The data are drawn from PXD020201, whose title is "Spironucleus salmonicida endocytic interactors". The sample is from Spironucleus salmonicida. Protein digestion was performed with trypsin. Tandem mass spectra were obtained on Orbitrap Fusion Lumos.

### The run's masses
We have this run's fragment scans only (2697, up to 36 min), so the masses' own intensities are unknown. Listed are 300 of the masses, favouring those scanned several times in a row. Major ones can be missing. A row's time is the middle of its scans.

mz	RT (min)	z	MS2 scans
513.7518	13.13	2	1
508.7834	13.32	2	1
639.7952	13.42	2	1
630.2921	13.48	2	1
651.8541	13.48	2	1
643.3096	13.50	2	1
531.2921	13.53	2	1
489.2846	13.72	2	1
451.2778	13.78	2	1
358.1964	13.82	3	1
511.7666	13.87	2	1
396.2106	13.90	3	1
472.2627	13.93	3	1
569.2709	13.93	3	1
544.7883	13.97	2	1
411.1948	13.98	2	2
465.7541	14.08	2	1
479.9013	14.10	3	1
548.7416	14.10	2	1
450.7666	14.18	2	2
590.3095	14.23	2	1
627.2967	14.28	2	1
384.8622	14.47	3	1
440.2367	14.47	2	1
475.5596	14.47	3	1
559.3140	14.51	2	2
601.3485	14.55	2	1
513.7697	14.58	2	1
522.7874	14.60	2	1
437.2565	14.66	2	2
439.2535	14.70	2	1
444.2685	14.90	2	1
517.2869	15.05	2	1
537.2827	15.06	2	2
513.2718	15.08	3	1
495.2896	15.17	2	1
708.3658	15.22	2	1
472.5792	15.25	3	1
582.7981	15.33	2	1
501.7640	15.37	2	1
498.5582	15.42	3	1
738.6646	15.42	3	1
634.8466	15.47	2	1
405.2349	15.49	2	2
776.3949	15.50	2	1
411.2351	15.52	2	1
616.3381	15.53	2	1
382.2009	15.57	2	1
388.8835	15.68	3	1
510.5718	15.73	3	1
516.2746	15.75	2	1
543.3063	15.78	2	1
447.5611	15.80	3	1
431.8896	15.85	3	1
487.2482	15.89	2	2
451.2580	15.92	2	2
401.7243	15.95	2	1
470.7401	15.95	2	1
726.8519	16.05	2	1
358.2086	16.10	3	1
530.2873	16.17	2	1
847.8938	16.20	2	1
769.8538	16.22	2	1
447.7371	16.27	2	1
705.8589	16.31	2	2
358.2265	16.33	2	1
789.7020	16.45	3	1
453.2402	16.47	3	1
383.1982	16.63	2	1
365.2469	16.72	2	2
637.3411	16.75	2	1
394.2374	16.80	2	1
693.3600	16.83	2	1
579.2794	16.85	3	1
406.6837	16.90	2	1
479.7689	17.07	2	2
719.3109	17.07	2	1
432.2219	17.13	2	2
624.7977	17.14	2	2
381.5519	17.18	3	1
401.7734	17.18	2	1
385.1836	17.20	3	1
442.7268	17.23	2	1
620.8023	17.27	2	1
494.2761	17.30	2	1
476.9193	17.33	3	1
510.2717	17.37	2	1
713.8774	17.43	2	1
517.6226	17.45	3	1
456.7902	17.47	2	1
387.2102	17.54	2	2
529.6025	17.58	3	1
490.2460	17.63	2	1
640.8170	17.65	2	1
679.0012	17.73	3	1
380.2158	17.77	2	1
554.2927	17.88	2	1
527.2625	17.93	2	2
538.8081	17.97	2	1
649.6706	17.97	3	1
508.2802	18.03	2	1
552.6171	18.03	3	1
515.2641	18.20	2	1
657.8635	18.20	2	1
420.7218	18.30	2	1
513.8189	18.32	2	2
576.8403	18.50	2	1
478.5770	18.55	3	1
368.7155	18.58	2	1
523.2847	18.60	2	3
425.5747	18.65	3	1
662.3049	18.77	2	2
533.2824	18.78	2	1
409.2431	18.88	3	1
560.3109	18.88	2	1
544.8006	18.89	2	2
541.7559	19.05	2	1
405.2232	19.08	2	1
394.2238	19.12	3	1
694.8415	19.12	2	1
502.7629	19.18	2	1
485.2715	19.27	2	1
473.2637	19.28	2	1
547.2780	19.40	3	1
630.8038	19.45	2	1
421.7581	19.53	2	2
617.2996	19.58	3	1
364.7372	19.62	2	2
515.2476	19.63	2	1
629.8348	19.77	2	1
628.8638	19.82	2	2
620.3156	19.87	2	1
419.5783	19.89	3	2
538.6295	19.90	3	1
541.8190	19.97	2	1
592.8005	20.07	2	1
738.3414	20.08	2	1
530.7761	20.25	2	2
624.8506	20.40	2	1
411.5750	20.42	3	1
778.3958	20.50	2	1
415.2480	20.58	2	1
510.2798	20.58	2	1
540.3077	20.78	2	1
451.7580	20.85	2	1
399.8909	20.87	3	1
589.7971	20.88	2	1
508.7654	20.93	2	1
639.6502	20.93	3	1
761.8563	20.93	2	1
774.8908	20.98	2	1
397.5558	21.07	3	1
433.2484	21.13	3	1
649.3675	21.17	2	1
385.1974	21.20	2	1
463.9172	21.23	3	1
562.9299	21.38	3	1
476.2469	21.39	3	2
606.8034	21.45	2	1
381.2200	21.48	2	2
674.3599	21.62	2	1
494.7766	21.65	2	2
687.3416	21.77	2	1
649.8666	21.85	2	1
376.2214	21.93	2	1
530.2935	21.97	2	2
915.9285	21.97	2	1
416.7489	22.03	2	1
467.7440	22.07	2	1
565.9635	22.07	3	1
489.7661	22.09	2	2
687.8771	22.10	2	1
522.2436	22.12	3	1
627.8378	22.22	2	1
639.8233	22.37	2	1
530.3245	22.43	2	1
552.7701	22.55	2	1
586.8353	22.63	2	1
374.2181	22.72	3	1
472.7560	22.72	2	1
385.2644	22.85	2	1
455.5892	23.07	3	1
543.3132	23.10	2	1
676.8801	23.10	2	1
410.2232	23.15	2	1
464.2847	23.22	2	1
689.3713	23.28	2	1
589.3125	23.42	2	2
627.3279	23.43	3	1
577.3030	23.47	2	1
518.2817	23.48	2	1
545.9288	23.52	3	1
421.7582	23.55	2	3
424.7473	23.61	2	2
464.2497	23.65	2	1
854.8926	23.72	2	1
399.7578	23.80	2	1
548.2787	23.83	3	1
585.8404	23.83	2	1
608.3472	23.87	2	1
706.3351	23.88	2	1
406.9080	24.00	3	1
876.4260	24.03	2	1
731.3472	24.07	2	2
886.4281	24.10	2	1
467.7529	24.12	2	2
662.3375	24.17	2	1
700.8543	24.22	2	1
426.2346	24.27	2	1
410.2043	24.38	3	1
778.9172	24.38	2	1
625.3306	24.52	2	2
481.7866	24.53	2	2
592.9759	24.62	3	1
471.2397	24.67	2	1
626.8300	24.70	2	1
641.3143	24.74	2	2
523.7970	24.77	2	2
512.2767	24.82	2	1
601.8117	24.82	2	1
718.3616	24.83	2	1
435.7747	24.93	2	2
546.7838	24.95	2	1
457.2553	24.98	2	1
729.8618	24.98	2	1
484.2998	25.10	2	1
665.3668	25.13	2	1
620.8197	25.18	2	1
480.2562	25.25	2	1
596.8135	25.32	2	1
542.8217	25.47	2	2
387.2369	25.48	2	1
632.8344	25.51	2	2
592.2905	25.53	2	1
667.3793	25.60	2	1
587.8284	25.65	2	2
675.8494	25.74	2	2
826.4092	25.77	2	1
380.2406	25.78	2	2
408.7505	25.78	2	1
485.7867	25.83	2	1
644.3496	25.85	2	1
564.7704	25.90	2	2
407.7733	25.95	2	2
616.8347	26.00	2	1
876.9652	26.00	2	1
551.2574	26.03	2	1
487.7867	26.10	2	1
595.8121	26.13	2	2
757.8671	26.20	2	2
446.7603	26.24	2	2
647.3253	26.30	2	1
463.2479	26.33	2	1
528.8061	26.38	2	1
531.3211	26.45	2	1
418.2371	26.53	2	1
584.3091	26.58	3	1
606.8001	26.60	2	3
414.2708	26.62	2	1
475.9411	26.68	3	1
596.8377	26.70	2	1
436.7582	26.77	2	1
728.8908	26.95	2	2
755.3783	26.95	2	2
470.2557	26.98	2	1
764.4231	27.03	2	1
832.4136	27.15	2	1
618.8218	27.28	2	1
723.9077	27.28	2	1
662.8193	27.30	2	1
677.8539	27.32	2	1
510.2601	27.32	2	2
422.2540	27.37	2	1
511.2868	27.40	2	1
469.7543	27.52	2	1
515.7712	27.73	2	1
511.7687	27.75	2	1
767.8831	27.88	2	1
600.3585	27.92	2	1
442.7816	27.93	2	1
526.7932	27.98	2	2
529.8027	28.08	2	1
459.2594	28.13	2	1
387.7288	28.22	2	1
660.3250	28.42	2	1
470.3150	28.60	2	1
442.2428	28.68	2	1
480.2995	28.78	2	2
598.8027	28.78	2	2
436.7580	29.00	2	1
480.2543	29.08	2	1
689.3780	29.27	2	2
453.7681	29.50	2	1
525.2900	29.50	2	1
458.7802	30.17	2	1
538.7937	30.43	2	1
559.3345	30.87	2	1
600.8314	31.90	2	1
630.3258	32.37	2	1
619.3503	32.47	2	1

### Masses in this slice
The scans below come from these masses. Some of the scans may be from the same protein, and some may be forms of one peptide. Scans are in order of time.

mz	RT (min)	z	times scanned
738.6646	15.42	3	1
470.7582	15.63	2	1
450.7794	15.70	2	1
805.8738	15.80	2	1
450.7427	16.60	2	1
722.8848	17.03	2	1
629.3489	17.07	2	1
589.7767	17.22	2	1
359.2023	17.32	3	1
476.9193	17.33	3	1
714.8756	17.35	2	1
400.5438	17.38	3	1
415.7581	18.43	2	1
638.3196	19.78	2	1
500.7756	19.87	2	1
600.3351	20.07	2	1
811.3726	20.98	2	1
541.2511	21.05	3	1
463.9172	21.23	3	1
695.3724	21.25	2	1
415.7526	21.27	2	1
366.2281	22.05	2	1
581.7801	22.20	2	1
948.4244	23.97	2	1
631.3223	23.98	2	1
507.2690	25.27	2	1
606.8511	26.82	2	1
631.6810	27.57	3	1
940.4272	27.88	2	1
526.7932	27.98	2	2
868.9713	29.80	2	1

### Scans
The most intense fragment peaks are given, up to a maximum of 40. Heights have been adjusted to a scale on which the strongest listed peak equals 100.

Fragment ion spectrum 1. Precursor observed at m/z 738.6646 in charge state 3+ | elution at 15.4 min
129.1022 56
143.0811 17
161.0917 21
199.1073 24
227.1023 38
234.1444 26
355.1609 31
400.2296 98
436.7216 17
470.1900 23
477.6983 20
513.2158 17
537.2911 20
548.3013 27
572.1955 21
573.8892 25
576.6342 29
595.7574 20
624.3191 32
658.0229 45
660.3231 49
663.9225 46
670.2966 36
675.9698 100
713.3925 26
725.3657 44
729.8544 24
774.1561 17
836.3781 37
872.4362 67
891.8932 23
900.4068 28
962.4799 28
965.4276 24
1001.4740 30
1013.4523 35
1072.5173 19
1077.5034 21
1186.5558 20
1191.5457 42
Assignments: 400.2296 y3+ | 537.2911 y4+ | 624.3191 y5+ | 725.3657 y6+ | 872.4362 y7+ | 436.7216 y7++ | 1001.4740 y8+ | 1072.5173 y9+ | 1186.5558 y10+ | 836.3781 y14++ | 900.4068 y15++ | 1013.4523 y17++ | 675.9698 y17+++ | 891.8932 y15-NH3++ | 161.0917 a2+ | 355.1609 PEQ internal | 470.1900 PEQD internal
Match: STPEQDNQQNAEFTSHPQR, 99%
Likely also present: GVKNDGEEVSNISK [z=2] - 234.1444 y2+ | 548.3013 y5+ | 962.4799 y9+ | 1077.5034 y10+ | 1191.5457 y11+

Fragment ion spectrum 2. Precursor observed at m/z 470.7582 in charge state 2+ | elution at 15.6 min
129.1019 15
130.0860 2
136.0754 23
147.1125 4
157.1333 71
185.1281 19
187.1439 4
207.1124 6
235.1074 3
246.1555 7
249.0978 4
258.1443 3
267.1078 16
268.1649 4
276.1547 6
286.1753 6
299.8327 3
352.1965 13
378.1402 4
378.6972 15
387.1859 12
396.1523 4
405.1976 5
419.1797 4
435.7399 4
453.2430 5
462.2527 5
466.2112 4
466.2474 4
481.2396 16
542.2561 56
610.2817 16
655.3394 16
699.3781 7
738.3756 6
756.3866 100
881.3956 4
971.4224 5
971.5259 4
Assignments: 147.1125 y1+ | 276.1547 y2+ | 405.1976 y3+ | 542.2561 y4+ | 655.3394 y5+ | 756.3866 y6+ | 378.6972 y6++ | 185.1281 b2+ | 286.1753 b3+ | 129.1019 y1-H2O+ | 130.0860 y1-NH3+ | 258.1443 y2-H2O+ | 387.1859 y3-H2O+ | 738.3756 y6-H2O+ | 268.1649 b3-H2O+ | 157.1333 a2+ | 249.0978 HE-H2O internal | 267.1078 HE internal | 352.1965 TLH internal | 378.1402 HEE-H2O internal | 396.1523 HEE internal | 481.2396 TLHE internal
Match: AITLHEEK, 99%

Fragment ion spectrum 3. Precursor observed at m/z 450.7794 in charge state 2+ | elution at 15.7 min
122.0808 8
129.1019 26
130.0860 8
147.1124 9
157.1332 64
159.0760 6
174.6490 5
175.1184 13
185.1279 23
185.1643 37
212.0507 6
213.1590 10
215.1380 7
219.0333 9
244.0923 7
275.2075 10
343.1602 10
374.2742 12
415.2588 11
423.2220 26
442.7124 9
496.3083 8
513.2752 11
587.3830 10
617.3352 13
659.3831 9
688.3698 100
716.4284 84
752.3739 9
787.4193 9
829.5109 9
Assignments: 147.1124 y1+ | 275.2075 y2+ | 374.2742 y3+ | 587.3830 y5+ | 716.4284 y6+ | 829.5109 y7+ | 415.2588 y7++ | 185.1279 b2+ | 129.1019 y1-H2O+ | 130.0860 y1-NH3+ | 157.1332 a2+ | 244.0923 EN internal | 343.1602 ENV internal
Match: ALENVVKK, 99%

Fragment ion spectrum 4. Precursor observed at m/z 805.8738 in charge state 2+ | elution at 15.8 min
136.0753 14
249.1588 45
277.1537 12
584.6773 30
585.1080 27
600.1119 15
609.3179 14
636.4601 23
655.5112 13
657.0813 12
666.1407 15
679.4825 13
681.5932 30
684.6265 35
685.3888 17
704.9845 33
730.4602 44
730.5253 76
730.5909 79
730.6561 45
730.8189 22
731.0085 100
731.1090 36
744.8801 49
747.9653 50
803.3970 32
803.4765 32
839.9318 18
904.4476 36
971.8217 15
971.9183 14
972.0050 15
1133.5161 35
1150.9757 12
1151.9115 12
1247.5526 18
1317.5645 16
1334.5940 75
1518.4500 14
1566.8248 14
Assignments: 904.4476 y8+ | 1133.5161 y10+ | 1247.5526 y11+ | 1334.5940 y12+ | 277.1537 b2+ | 1317.5645 y12-NH3+ | 249.1588 a2+ | 136.0753 immonium Y
Match: YLSNNDNNNSQSLK, 90%

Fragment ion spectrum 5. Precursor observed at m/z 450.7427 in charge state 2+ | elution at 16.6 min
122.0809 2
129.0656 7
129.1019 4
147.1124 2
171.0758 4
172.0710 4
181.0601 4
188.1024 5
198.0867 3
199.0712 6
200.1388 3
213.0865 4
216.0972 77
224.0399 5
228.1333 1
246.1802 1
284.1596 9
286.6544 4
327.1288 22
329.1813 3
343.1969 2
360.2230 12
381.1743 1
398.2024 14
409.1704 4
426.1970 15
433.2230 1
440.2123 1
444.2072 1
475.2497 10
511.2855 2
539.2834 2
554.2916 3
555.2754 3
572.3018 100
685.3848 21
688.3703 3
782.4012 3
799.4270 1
Assignments: 147.1124 y1+ | 246.1802 y2+ | 360.2230 y3+ | 475.2497 y4+ | 572.3018 y5+ | 286.6544 y5++ | 685.3848 y6+ | 343.1969 y6++ | 799.4270 y7+ | 216.0972 b2+ | 329.1813 b3+ | 129.1019 y1-H2O+ | 554.2916 y5-H2O+ | 555.2754 y5-NH3+ | 782.4012 y7-NH3+ | 198.0867 b2-H2O+ | 199.0712 b2-NH3+ | 188.1024 a2+ | 200.1388 NI-CO internal | 213.0865 PD internal | 228.1333 NI internal | 327.1288 PDN internal | 426.1970 PDNV internal | 440.2123 NIPD internal
Match: TNIPDNVK, 99%

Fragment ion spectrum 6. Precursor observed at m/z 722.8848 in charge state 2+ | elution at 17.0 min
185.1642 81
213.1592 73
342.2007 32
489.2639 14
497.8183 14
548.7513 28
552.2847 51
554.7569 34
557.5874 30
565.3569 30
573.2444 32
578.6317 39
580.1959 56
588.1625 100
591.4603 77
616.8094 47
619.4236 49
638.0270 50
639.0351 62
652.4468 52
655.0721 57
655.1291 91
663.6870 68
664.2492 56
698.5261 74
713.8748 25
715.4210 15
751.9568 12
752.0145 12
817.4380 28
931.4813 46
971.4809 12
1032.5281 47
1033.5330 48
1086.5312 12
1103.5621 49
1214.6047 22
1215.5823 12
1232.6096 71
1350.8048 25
Assignments: 489.2639 y4+ | 817.4380 y7+ | 931.4813 y8+ | 1032.5281 y9+ | 1103.5621 y10+ | 552.2847 y10++ | 1232.6096 y11+ | 616.8094 y11++ | 213.1592 b2+ | 342.2007 b3+ | 1086.5312 y10-NH3+ | 1214.6047 y11-H2O+ | 1215.5823 y11-NH3+ | 185.1642 a2+ | 713.8748 p-H2O++ | 1033.5330 y9+ isotope
Match: VLEATNEAKDNLK, 99%

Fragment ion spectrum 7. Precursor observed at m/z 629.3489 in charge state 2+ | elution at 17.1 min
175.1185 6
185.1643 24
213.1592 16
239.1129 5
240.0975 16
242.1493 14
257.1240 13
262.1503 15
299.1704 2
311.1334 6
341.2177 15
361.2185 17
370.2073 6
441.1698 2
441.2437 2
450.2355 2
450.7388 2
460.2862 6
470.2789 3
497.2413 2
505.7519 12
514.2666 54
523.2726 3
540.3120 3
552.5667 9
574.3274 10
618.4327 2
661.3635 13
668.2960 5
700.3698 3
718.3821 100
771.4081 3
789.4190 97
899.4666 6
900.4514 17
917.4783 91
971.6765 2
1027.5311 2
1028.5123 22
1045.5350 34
Assignments: 175.1185 y1+ | 262.1503 y2+ | 361.2185 y3+ | 460.2862 y4+ | 574.3274 y5+ | 661.3635 y6+ | 718.3821 y7+ | 789.4190 y8+ | 917.4783 y9+ | 1045.5350 y10+ | 523.2726 y10++ | 213.1592 b2+ | 341.2177 b3+ | 540.3120 b5+ | 700.3698 y7-H2O+ | 771.4081 y8-H2O+ | 899.4666 y9-H2O+ | 900.4514 y9-NH3+ | 450.2355 y9-H2O++ | 1027.5311 y10-H2O+ | 1028.5123 y10-NH3+ | 514.2666 y10-H2O++ | 185.1643 a2+ | 242.1493 LQ internal | 257.1240 QQ internal | 370.2073 LQQ internal | 441.2437 LQQA internal | 450.7388 y9-H2O++ isotope
Match: VLQQAGSNVVSR, 99%

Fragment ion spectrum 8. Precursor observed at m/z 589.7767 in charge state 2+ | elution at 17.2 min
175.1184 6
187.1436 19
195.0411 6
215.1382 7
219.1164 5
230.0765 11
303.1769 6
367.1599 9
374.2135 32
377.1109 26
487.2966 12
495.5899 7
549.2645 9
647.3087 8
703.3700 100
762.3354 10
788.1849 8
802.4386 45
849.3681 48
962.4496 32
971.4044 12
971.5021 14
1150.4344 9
Assignments: 175.1184 y1+ | 303.1769 y2+ | 374.2135 y3+ | 487.2966 y4+ | 703.3700 y6+ | 802.4386 y7+ | 230.0765 b2+ | 377.1109 b3+ | 187.1436 TI-CO internal | 215.1382 TI internal
Match: DNM[+15.9949]VDTIAQR, 99%

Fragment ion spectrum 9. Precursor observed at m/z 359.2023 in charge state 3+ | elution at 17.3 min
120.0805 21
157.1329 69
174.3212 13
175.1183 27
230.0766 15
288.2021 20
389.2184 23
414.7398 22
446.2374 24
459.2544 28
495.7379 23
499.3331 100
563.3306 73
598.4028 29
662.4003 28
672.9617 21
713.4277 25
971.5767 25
Assignments: 175.1183 y1+ | 288.2021 y2+ | 563.3306 y4+ | 662.4003 y5+ | 389.2184 y6++ | 446.2374 y7++ | 499.3331 y4-CH4SO+ | 598.4028 y5-CH4SO+ | 713.4277 y6-CH4SO+ | 157.1329 a2+ | 230.0766 ND internal
Match: AINDVM[+15.9949]KLR, 99%

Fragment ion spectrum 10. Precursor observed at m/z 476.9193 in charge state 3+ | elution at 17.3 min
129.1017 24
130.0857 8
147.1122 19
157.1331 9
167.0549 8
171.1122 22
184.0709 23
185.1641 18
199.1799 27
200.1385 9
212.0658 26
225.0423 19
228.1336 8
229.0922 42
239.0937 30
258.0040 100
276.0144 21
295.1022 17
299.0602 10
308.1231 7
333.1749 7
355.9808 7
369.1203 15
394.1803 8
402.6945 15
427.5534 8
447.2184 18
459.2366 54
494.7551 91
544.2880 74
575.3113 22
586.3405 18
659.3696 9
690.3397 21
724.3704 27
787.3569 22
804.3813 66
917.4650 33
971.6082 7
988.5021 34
Assignments: 147.1122 y1+ | 333.1749 y3+ | 447.2184 y4+ | 575.3113 y5+ | 690.3397 y6+ | 804.3813 y7+ | 402.6945 y7++ | 917.4650 y8+ | 459.2366 y8++ | 988.5021 y9+ | 494.7551 y9++ | 544.2880 y10++ | 229.0922 b2+ | 129.1017 y1-H2O+ | 130.0857 y1-NH3+ | 787.3569 y7-NH3+ | 394.1803 y7-NH3++ | 212.0658 b2-NH3+ | 171.1122 VA internal | 200.1385 NI-CO internal | 228.1336 NI internal
Match: NNIVALNDKNGEK, 99%

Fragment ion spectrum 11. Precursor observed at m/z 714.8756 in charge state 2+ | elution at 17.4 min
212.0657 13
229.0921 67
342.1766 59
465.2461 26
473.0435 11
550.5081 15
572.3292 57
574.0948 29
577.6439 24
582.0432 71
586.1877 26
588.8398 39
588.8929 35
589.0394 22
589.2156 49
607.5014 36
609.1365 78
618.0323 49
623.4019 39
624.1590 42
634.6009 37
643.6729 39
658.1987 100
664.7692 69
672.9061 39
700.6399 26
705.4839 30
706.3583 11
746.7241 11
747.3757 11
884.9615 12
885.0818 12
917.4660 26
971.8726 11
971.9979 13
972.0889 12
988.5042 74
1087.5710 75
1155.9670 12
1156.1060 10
The same neutral mass as scan 10, at another charge and at about the same time. The peaks in common include that scan's b2+, y8+ and y9+.
Assignments: 917.4660 y8+ | 988.5042 y9+ | 1087.5710 y10+ | 229.0921 b2+ | 342.1766 b3+ | 212.0657 b2-NH3+ | 706.3583 p-NH3++
Match: NNIVALNDKNGEK, 90%

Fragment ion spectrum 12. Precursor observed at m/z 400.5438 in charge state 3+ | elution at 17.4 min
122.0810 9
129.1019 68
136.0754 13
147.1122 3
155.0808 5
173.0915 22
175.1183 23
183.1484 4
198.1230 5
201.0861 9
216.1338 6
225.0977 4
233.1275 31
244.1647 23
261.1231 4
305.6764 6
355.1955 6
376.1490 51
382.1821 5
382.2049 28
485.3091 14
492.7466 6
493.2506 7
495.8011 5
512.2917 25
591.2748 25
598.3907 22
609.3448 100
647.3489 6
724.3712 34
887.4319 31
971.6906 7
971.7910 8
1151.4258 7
Assignments: 175.1183 y1+ | 512.2917 y4+ | 609.3448 y5+ | 724.3712 y6+ | 887.4319 y7+ | 492.7466 y8++ | 216.1338 b2+ | 591.2748 b5+ | 382.1821 y3-NH3+ | 198.1230 b2-H2O+ | 225.0977 SH internal | 233.1275 PY-CO internal | 261.1231 PY internal | 376.1490 PYD internal | 136.0754 immonium Y | 493.2506 y8++ isotope
Match: SKPYDPLSHR, 98%

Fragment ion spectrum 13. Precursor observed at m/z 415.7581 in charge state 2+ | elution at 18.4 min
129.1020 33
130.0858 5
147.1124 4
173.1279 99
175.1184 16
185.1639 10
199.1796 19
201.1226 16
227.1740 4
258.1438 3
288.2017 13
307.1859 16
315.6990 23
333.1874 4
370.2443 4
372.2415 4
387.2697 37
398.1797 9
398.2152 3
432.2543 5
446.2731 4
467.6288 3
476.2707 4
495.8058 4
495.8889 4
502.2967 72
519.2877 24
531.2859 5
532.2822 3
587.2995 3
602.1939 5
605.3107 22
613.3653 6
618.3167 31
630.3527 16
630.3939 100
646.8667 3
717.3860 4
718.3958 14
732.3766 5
Assignments: 175.1184 y1+ | 387.2697 y3+ | 502.2967 y4+ | 630.3939 y5+ | 315.6990 y5++ | 372.2415 y6++ | 201.1226 b2+ | 370.2443 y3-NH3+ | 613.3653 y5-NH3+ | 307.1859 y5-NH3++ | 173.1279 a2+
Match: SIKDIVR, 95%

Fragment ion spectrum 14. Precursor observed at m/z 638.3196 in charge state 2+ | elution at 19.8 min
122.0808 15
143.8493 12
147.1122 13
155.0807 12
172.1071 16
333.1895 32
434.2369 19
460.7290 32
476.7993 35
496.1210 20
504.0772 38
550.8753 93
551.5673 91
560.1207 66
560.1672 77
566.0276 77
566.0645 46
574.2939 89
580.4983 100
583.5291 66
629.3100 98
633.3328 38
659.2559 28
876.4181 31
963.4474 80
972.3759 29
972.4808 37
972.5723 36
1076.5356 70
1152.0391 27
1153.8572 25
Assignments: 147.1122 y1+ | 333.1895 y2+ | 434.2369 y3+ | 633.3328 y5+ | 876.4181 y7+ | 963.4474 y8+ | 1076.5356 y9+ | 574.2939 y10++ | 172.1071 a2+ | 629.3100 p-H2O++
Match: QALSNEAQTWK, 99%

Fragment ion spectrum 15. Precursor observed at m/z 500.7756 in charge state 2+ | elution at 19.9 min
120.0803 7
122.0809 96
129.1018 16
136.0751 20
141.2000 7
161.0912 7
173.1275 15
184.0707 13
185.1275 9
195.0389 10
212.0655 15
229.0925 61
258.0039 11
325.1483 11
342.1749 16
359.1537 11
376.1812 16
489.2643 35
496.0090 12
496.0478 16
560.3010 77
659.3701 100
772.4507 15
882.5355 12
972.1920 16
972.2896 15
Compared with scan 10, this peptide measures about 428.20 Da lighter. Recurring here: scan 10's b2+. Moved by the same mass: that scan's y7+ to 376.1812 (y3+ here), y8+ to 489.2643 (y4+ here), y9+ to 560.3010 (y5+ here).
Assignments: 376.1812 y3+ | 489.2643 y4+ | 560.3010 y5+ | 659.3701 y6+ | 772.4507 y7+ | 229.0925 b2+ | 342.1749 b3+ | 129.1018 y1-H2O+ | 359.1537 y3-NH3+ | 212.0655 b2-NH3+ | 325.1483 b3-NH3+ | 185.1275 AL internal
Match: NNIVALNDK, 99%

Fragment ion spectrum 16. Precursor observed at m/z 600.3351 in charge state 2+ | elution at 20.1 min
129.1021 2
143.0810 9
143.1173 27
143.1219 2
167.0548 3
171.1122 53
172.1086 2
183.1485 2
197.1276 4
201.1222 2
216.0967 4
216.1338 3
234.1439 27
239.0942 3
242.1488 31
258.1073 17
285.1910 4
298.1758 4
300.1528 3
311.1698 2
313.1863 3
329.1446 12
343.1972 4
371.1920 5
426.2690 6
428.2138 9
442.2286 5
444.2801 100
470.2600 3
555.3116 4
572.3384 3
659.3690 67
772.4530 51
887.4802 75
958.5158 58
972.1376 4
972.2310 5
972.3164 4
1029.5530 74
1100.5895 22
Assignments: 234.1439 y2+ | 444.2801 y4+ | 572.3384 y5+ | 659.3690 y6+ | 772.4530 y7+ | 887.4802 y8+ | 958.5158 y9+ | 1029.5530 y10+ | 1100.5895 y11+ | 171.1122 b2+ | 242.1488 b3+ | 313.1863 b4+ | 428.2138 b5+ | 129.1021 y1-H2O+ | 216.1338 y2-H2O+ | 426.2690 y4-H2O+ | 555.3116 y5-NH3+ | 143.1173 a2+ | 285.1910 a4+ | 143.0810 AA internal | 201.1222 LS internal | 216.0967 SQ internal | 258.1073 AAD internal | 298.1758 PIS internal | 300.1528 ADL internal | 329.1446 AAAD internal | 371.1920 AADL internal
Match: VAAADLSQPISK, 99%

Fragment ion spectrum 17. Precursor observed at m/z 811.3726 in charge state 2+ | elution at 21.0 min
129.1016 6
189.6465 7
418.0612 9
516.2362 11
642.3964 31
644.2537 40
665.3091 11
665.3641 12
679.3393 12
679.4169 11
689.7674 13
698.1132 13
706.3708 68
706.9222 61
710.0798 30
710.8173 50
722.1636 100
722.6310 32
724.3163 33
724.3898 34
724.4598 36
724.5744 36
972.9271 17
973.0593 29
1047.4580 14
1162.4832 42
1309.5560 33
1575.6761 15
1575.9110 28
Assignments: 1047.4580 y8+ | 1162.4832 y9+ | 1309.5560 y10+ | 129.1016 y1-H2O+ | 665.3091 y5-NH3+
Match: LAQFDSDYEDYKK, 90%

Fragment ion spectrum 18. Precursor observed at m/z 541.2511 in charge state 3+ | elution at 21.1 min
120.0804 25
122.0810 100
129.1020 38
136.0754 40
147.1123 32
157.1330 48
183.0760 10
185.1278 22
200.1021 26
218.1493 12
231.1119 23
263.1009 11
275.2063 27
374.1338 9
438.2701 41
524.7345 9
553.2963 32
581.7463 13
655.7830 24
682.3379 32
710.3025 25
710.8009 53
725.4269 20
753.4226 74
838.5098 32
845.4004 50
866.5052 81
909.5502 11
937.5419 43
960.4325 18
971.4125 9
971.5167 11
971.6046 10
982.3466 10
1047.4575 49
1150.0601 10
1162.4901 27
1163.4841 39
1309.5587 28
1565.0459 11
The same neutral mass as scan 17, at another charge and at about the same time. Recurring here: that scan's y8+, y9+ and y10+.
Assignments: 147.1123 y1+ | 275.2063 y2+ | 438.2701 y3+ | 553.2963 y4+ | 682.3379 y5+ | 845.4004 y6+ | 960.4325 y7+ | 1047.4575 y8+ | 1162.4901 y9+ | 581.7463 y9++ | 1309.5587 y10+ | 185.1278 b2+ | 129.1020 y1-H2O+ | 710.3025 y11-H2O++ | 710.8009 y11-NH3++ | 157.1330 a2+ | 200.1021 AQ internal | 263.1009 FD internal | 120.0804 immonium F | 136.0754 immonium Y
Match: LAQFDSDYEDYKK, 99%

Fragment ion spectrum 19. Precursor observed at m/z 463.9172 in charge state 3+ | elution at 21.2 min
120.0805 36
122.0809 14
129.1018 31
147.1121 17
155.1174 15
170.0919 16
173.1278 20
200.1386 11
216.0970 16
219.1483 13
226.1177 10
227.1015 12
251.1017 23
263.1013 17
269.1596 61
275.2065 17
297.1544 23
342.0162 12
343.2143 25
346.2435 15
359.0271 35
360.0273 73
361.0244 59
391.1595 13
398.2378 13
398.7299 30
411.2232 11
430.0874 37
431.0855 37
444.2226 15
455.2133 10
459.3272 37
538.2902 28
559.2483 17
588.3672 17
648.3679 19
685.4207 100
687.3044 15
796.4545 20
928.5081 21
Assignments: 147.1121 y1+ | 275.2065 y2+ | 346.2435 y3+ | 459.3272 y4+ | 588.3672 y5+ | 685.4207 y6+ | 343.2143 y6++ | 928.5081 y8+ | 538.2902 y9++ | 216.0970 b3+ | 129.1018 y1-H2O+ | 796.4545 y7-NH3+ | 398.2378 y7-H2O++ | 398.7299 y7-NH3++ | 297.1544 b4-H2O+ | 444.2226 b5-H2O+ | 559.2483 b6-H2O+ | 687.3044 b7-H2O+ | 200.1386 AK internal | 226.1177 QP internal | 227.1015 PE internal | 263.1013 FD internal | 391.1595 FDQ internal | 411.2232 PELA internal | 120.0805 immonium F
Match: GGTVFDQPELAKK, 99%

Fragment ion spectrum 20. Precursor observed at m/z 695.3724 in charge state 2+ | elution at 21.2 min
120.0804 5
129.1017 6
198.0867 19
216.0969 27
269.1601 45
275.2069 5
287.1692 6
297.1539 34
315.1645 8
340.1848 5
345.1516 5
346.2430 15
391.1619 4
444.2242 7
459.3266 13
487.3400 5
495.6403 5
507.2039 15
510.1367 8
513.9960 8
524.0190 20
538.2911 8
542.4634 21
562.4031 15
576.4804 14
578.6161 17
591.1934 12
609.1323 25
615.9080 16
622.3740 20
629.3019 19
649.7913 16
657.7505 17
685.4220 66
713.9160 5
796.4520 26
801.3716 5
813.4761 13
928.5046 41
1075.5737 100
Same neutral mass as scan 19, in a different charge state and at about the same time. Shared peaks include scan 19's b3+, y2+, y3+, y4+, y6+, y8+ and y9++.
Assignments: 275.2069 y2+ | 346.2430 y3+ | 459.3266 y4+ | 685.4220 y6+ | 813.4761 y7+ | 928.5046 y8+ | 1075.5737 y9+ | 538.2911 y9++ | 216.0969 b3+ | 315.1645 b4+ | 129.1017 y1-H2O+ | 796.4520 y7-NH3+ | 198.0867 b3-H2O+ | 297.1539 b4-H2O+ | 444.2242 b5-H2O+ | 287.1692 a4+ | 340.1848 PEL internal | 391.1619 FDQ internal | 120.0804 immonium F
Match: GGTVFDQPELAKK, 99%

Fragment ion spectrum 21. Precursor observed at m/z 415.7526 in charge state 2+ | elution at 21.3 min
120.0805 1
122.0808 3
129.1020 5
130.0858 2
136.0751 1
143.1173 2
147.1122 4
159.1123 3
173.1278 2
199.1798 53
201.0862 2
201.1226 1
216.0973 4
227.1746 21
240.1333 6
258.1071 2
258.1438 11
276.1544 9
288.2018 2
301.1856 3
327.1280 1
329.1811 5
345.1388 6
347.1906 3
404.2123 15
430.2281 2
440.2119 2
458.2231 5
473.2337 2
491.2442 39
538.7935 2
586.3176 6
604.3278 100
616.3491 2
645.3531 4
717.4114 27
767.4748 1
Assignments: 147.1122 y1+ | 276.1544 y2+ | 347.1906 y3+ | 404.2123 y4+ | 491.2442 y5+ | 604.3278 y6+ | 717.4114 y7+ | 227.1746 b2+ | 129.1020 y1-H2O+ | 130.0858 y1-NH3+ | 258.1438 y2-H2O+ | 329.1811 y3-H2O+ | 473.2337 y5-H2O+ | 586.3176 y6-H2O+ | 199.1798 a2+ | 173.1278 LS-CO internal | 201.0862 AE internal | 201.1226 LS internal | 216.0973 SGA internal | 258.1071 GAE internal | 345.1388 SGAE internal
Match: LLLSGAEK, 99%

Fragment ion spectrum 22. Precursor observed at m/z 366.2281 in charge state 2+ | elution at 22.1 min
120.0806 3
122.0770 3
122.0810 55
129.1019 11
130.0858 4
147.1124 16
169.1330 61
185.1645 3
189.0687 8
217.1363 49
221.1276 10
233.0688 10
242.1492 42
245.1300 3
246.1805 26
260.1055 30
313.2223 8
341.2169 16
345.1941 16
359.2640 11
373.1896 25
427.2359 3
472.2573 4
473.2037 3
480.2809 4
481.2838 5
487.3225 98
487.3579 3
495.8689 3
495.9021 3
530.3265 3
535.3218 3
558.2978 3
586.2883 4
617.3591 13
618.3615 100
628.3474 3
Assignments: 147.1124 y1+ | 246.1805 y2+ | 359.2640 y3+ | 487.3225 y5+ | 618.3615 y6+ | 245.1300 b2+ | 373.1896 b4+ | 129.1019 y1-H2O+ | 130.0858 y1-NH3+ | 217.1363 a2+ | 345.1941 a4+ | 189.0687 MG internal | 242.1492 GAL internal | 260.1055 MGA internal | 341.2169 GALV internal
Match: IMGALVK, 99%

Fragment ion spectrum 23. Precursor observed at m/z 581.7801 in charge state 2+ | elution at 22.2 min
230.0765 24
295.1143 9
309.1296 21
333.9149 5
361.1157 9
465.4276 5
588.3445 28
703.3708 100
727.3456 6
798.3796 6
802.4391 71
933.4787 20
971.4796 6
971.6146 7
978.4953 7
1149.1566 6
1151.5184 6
Compared with scan 8, the neutral mass is about 15.99 Da lighter. The peaks in common include that scan's b2+, y6+ and y7+. Shifted by that mass: that scan's b3+ to 361.1157.
Assignments: 588.3445 y5+ | 703.3708 y6+ | 802.4391 y7+ | 933.4787 y8+ | 230.0765 b2+ | 361.1157 b3+
Match: DNMVDTIAQR, 90%

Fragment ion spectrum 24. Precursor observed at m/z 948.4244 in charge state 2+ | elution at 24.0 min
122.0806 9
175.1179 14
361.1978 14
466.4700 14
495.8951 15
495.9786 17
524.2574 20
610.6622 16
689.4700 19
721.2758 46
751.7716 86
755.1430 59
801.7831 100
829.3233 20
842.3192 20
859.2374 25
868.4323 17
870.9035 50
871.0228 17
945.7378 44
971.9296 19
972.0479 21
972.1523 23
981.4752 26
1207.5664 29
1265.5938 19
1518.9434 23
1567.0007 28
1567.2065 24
Assignments: 175.1179 y1+ | 361.1978 y2+ | 524.2574 y3+ | 981.4752 y7+ | 1207.5664 y9+
Match: INSDDSGPETEQVYWR, 90%

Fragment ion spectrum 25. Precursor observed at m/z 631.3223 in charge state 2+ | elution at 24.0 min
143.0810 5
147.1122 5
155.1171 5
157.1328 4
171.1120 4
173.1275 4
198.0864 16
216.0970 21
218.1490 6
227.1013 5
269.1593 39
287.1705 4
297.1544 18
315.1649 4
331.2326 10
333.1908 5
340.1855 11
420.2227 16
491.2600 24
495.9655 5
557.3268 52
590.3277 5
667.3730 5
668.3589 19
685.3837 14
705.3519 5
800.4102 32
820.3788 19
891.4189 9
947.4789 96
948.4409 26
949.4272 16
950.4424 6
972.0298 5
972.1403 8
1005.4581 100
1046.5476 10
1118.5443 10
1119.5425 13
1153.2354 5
Relative to scan 19, the neutral mass is about 128.10 Da lighter. The peaks in common include scan 19's b3+ and y1+. Moved by the same mass: that scan's y3+ to 218.1490 (y2+ here), y4+ to 331.2326 (y3+ here), y6+ to 557.3268 (y5+ here), y8+ to 800.4102 (y7+ here).
Assignments: 147.1122 y1+ | 218.1490 y2+ | 331.2326 y3+ | 557.3268 y5+ | 685.3837 y6+ | 800.4102 y7+ | 947.4789 y8+ | 1046.5476 y9+ | 216.0970 b3+ | 315.1649 b4+ | 667.3730 y6-H2O+ | 668.3589 y6-NH3+ | 198.0864 b3-H2O+ | 297.1544 b4-H2O+ | 287.1705 a4+ | 227.1013 PE internal | 340.1855 PEL internal
Match: GGTVFDQPELAK, 99%

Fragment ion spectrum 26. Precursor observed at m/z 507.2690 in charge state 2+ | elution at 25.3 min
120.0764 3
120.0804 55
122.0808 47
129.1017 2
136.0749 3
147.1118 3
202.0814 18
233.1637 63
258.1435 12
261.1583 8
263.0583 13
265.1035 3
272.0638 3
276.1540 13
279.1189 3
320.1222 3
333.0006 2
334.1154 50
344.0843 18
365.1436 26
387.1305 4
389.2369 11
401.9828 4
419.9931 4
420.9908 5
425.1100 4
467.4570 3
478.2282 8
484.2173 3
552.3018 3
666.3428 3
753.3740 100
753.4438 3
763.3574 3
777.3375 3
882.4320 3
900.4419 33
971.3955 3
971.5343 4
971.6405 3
Assignments: 147.1118 y1+ | 276.1540 y2+ | 389.2369 y3+ | 552.3018 y4+ | 666.3428 y5+ | 753.3740 y6+ | 900.4419 y7+ | 261.1583 b2+ | 129.1017 y1-H2O+ | 258.1435 y2-H2O+ | 882.4320 y7-H2O+ | 233.1637 a2+ | 202.0814 SN internal | 365.1436 SNY internal | 478.2282 SNYL internal | 120.0804 immonium F | 136.0749 immonium Y
Match: LFSNYLEK, 50%; IFSNYLEK, 50%

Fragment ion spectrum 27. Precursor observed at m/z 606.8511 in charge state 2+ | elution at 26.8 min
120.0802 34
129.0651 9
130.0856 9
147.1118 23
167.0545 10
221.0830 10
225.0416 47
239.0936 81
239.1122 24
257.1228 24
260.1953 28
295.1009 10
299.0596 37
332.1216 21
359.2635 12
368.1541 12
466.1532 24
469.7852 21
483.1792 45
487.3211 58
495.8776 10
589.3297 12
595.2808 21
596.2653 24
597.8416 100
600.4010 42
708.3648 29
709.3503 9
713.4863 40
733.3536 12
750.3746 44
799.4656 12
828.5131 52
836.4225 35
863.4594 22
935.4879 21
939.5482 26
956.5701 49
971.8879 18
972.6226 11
Assignments: 147.1118 y1+ | 260.1953 y2+ | 359.2635 y3+ | 487.3211 y4+ | 600.4010 y5+ | 713.4863 y6+ | 828.5131 y7+ | 956.5701 y8+ | 257.1228 b2+ | 130.0856 y1-NH3+ | 939.5482 y8-NH3+ | 469.7852 y8-H2O++ | 239.1122 b2-H2O+ | 368.1541 b3-NH3+ | 483.1792 b4-NH3+ | 595.2808 b5-H2O+ | 596.2653 b5-NH3+ | 708.3648 b6-H2O+ | 709.3503 b6-NH3+ | 836.4225 b7-H2O+ | 935.4879 b8-H2O+ | 597.8416 p-H2O++
Match: QQQDLIQVLK, 50%; QQQDLLQVLK, 50%

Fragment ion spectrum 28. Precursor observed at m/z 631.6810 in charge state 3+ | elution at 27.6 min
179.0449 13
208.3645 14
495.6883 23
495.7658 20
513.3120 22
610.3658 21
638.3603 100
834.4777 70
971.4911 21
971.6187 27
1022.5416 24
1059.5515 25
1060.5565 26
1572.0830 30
Assignments: 513.3120 y5+ | 1059.5515 y10+ | 638.3603 b6+ | 834.4777 b8+ | 610.3658 a6+ | 1060.5565 y10+ isotope
Match: RGDLPVPVPANYTPIAGR, 60%

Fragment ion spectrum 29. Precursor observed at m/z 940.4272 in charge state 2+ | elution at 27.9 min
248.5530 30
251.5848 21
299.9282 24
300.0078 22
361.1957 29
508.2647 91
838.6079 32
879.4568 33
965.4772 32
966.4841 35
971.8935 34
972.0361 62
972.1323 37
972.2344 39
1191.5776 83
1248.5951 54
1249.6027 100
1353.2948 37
Assignments: 361.1957 y2+ | 508.2647 y3+ | 965.4772 y7+ | 1191.5776 y9+ | 1248.5951 y10+ | 966.4841 y7+ isotope
Match: LNSDDSGPESEQIFWR, 90%

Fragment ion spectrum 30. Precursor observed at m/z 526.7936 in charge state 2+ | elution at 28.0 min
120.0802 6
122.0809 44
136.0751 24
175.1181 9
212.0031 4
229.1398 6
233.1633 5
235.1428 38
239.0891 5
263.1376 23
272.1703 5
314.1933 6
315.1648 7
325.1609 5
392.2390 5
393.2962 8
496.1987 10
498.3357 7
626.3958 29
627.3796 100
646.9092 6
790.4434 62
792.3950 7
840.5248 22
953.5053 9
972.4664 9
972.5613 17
Assignments: 175.1181 y1+ | 627.3796 y5+ | 314.1933 y5++ | 790.4434 y6+ | 953.5053 y7+ | 263.1376 b2+ | 235.1428 a2+ | 136.0751 immonium Y
Match: VYYPLLER, 98%

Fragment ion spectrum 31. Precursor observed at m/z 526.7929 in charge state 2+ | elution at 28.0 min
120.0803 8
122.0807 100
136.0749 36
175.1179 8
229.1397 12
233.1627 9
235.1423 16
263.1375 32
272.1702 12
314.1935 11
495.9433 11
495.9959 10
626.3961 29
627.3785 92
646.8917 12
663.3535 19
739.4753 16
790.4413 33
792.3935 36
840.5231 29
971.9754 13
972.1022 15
Same precursor as scan 30 and at about the same time. Recurring here: scan 30's b2+, y1+, y5+, y5++ and y6+.
Assignments: 175.1179 y1+ | 627.3785 y5+ | 314.1935 y5++ | 790.4413 y6+ | 263.1375 b2+ | 235.1423 a2+ | 136.0749 immonium Y
Match: VYYPLLER, 90%

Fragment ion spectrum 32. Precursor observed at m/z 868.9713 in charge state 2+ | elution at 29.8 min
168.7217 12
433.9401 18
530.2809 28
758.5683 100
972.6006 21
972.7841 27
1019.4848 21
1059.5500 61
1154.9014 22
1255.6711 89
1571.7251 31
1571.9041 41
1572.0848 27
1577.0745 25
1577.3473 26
Assignments: 1059.5500 y10+ | 530.2809 y10++ | 1255.6711 y12+
Match: GDLPVPVPANYTPIAGR, 60%

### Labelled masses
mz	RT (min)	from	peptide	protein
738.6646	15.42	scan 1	STPEQDNQQNAEFTSHPQR	Outer-arm dynein gamma (A0A9P8RWI0)
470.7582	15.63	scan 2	AITLHEEK	Outer-arm dynein gamma (A0A9P8RWI0)
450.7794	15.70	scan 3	ALENVVKK	Outer-arm dynein gamma (A0A9P8RWI0)
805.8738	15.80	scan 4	YLSNNDNNNSQSLK	Outer-arm dynein gamma (A0A9P8RWI0)
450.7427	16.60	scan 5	TNIPDNVK	Outer-arm dynein gamma (A0A9P8RWI0)
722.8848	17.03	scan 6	VLEATNEAKDNLK	Outer-arm dynein gamma (A0A9P8RWI0)
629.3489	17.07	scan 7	VLQQAGSNVVSR	Outer-arm dynein gamma (A0A9P8RWI0)
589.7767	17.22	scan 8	DNM[+15.9949]VDTIAQR	Outer-arm dynein gamma (A0A9P8RWI0)
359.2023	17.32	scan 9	AINDVM[+15.9949]KLR	Outer-arm dynein gamma (A0A9P8RWI0)
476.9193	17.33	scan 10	NNIVALNDKNGEK	Outer-arm dynein gamma (A0A9P8RWI0)
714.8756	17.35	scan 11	NNIVALNDKNGEK	Outer-arm dynein gamma (A0A9P8RWI0)
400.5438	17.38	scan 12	SKPYDPLSHR	Outer-arm dynein gamma (A0A9P8RWI0)
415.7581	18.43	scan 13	SIKDIVR	Outer-arm dynein gamma (A0A9P8RWI0)
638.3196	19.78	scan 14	QALSNEAQTWK	Outer-arm dynein gamma (A0A9P8RWI0)
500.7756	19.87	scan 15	NNIVALNDK	Outer-arm dynein gamma (A0A9P8RWI0)
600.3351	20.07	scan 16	VAAADLSQPISK	Outer-arm dynein gamma (A0A9P8RWI0)
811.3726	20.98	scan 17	LAQFDSDYEDYKK	Outer-arm dynein gamma (A0A9P8RWI0)
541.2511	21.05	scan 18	LAQFDSDYEDYKK	Outer-arm dynein gamma (A0A9P8RWI0)
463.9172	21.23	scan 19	GGTVFDQPELAKK	Outer-arm dynein gamma (A0A9P8RWI0)
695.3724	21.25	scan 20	GGTVFDQPELAKK	Outer-arm dynein gamma (A0A9P8RWI0)
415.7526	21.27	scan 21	LLLSGAEK	Outer-arm dynein gamma (A0A9P8RWI0)
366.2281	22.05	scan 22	IMGALVK	Outer-arm dynein gamma (A0A9P8RWI0)
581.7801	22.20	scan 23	DNMVDTIAQR	Outer-arm dynein gamma (A0A9P8RWI0)
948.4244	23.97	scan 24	INSDDSGPETEQVYWR	a variant or close relative of Outer-arm dynein gamma (A0A9P8RWI0)
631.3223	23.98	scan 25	GGTVFDQPELAK	Outer-arm dynein gamma (A0A9P8RWI0)
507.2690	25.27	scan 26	LFSNYLEK (I or L uncertain)	Outer-arm dynein gamma (A0A9P8RWI0)
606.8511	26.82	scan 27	QQQDLIQVLK (I or L uncertain)	Outer-arm dynein gamma (A0A9P8RWI0)
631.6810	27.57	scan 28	RGDLPVPVPANYTPIAGR (uncertain)	Outer-arm dynein gamma (A0A9P8RWI0), if the peptide is right
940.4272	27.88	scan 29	LNSDDSGPESEQIFWR	Outer-arm dynein gamma (A0A9P8RWI0)
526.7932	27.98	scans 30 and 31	VYYPLLER	a variant or close relative of Outer-arm dynein gamma (A0A9P8RWI0)
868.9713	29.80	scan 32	GDLPVPVPANYTPIAGR (uncertain)	Outer-arm dynein gamma (A0A9P8RWI0), if the peptide is right

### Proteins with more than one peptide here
- Scans 1, 2, 3, 4, 5, 6, 7, 8, 9, 10, 11, 12, 13, 14, 15, 16, 17, 18, 19, 20, 21, 22, 23, 24, 25, 26, 27, 29, 30 and 31: 25 peptides of Outer-arm dynein gamma (SS50377_25678, A0A9P8RWI0) or of its close relatives. Scans 28 and 32 may belong here too.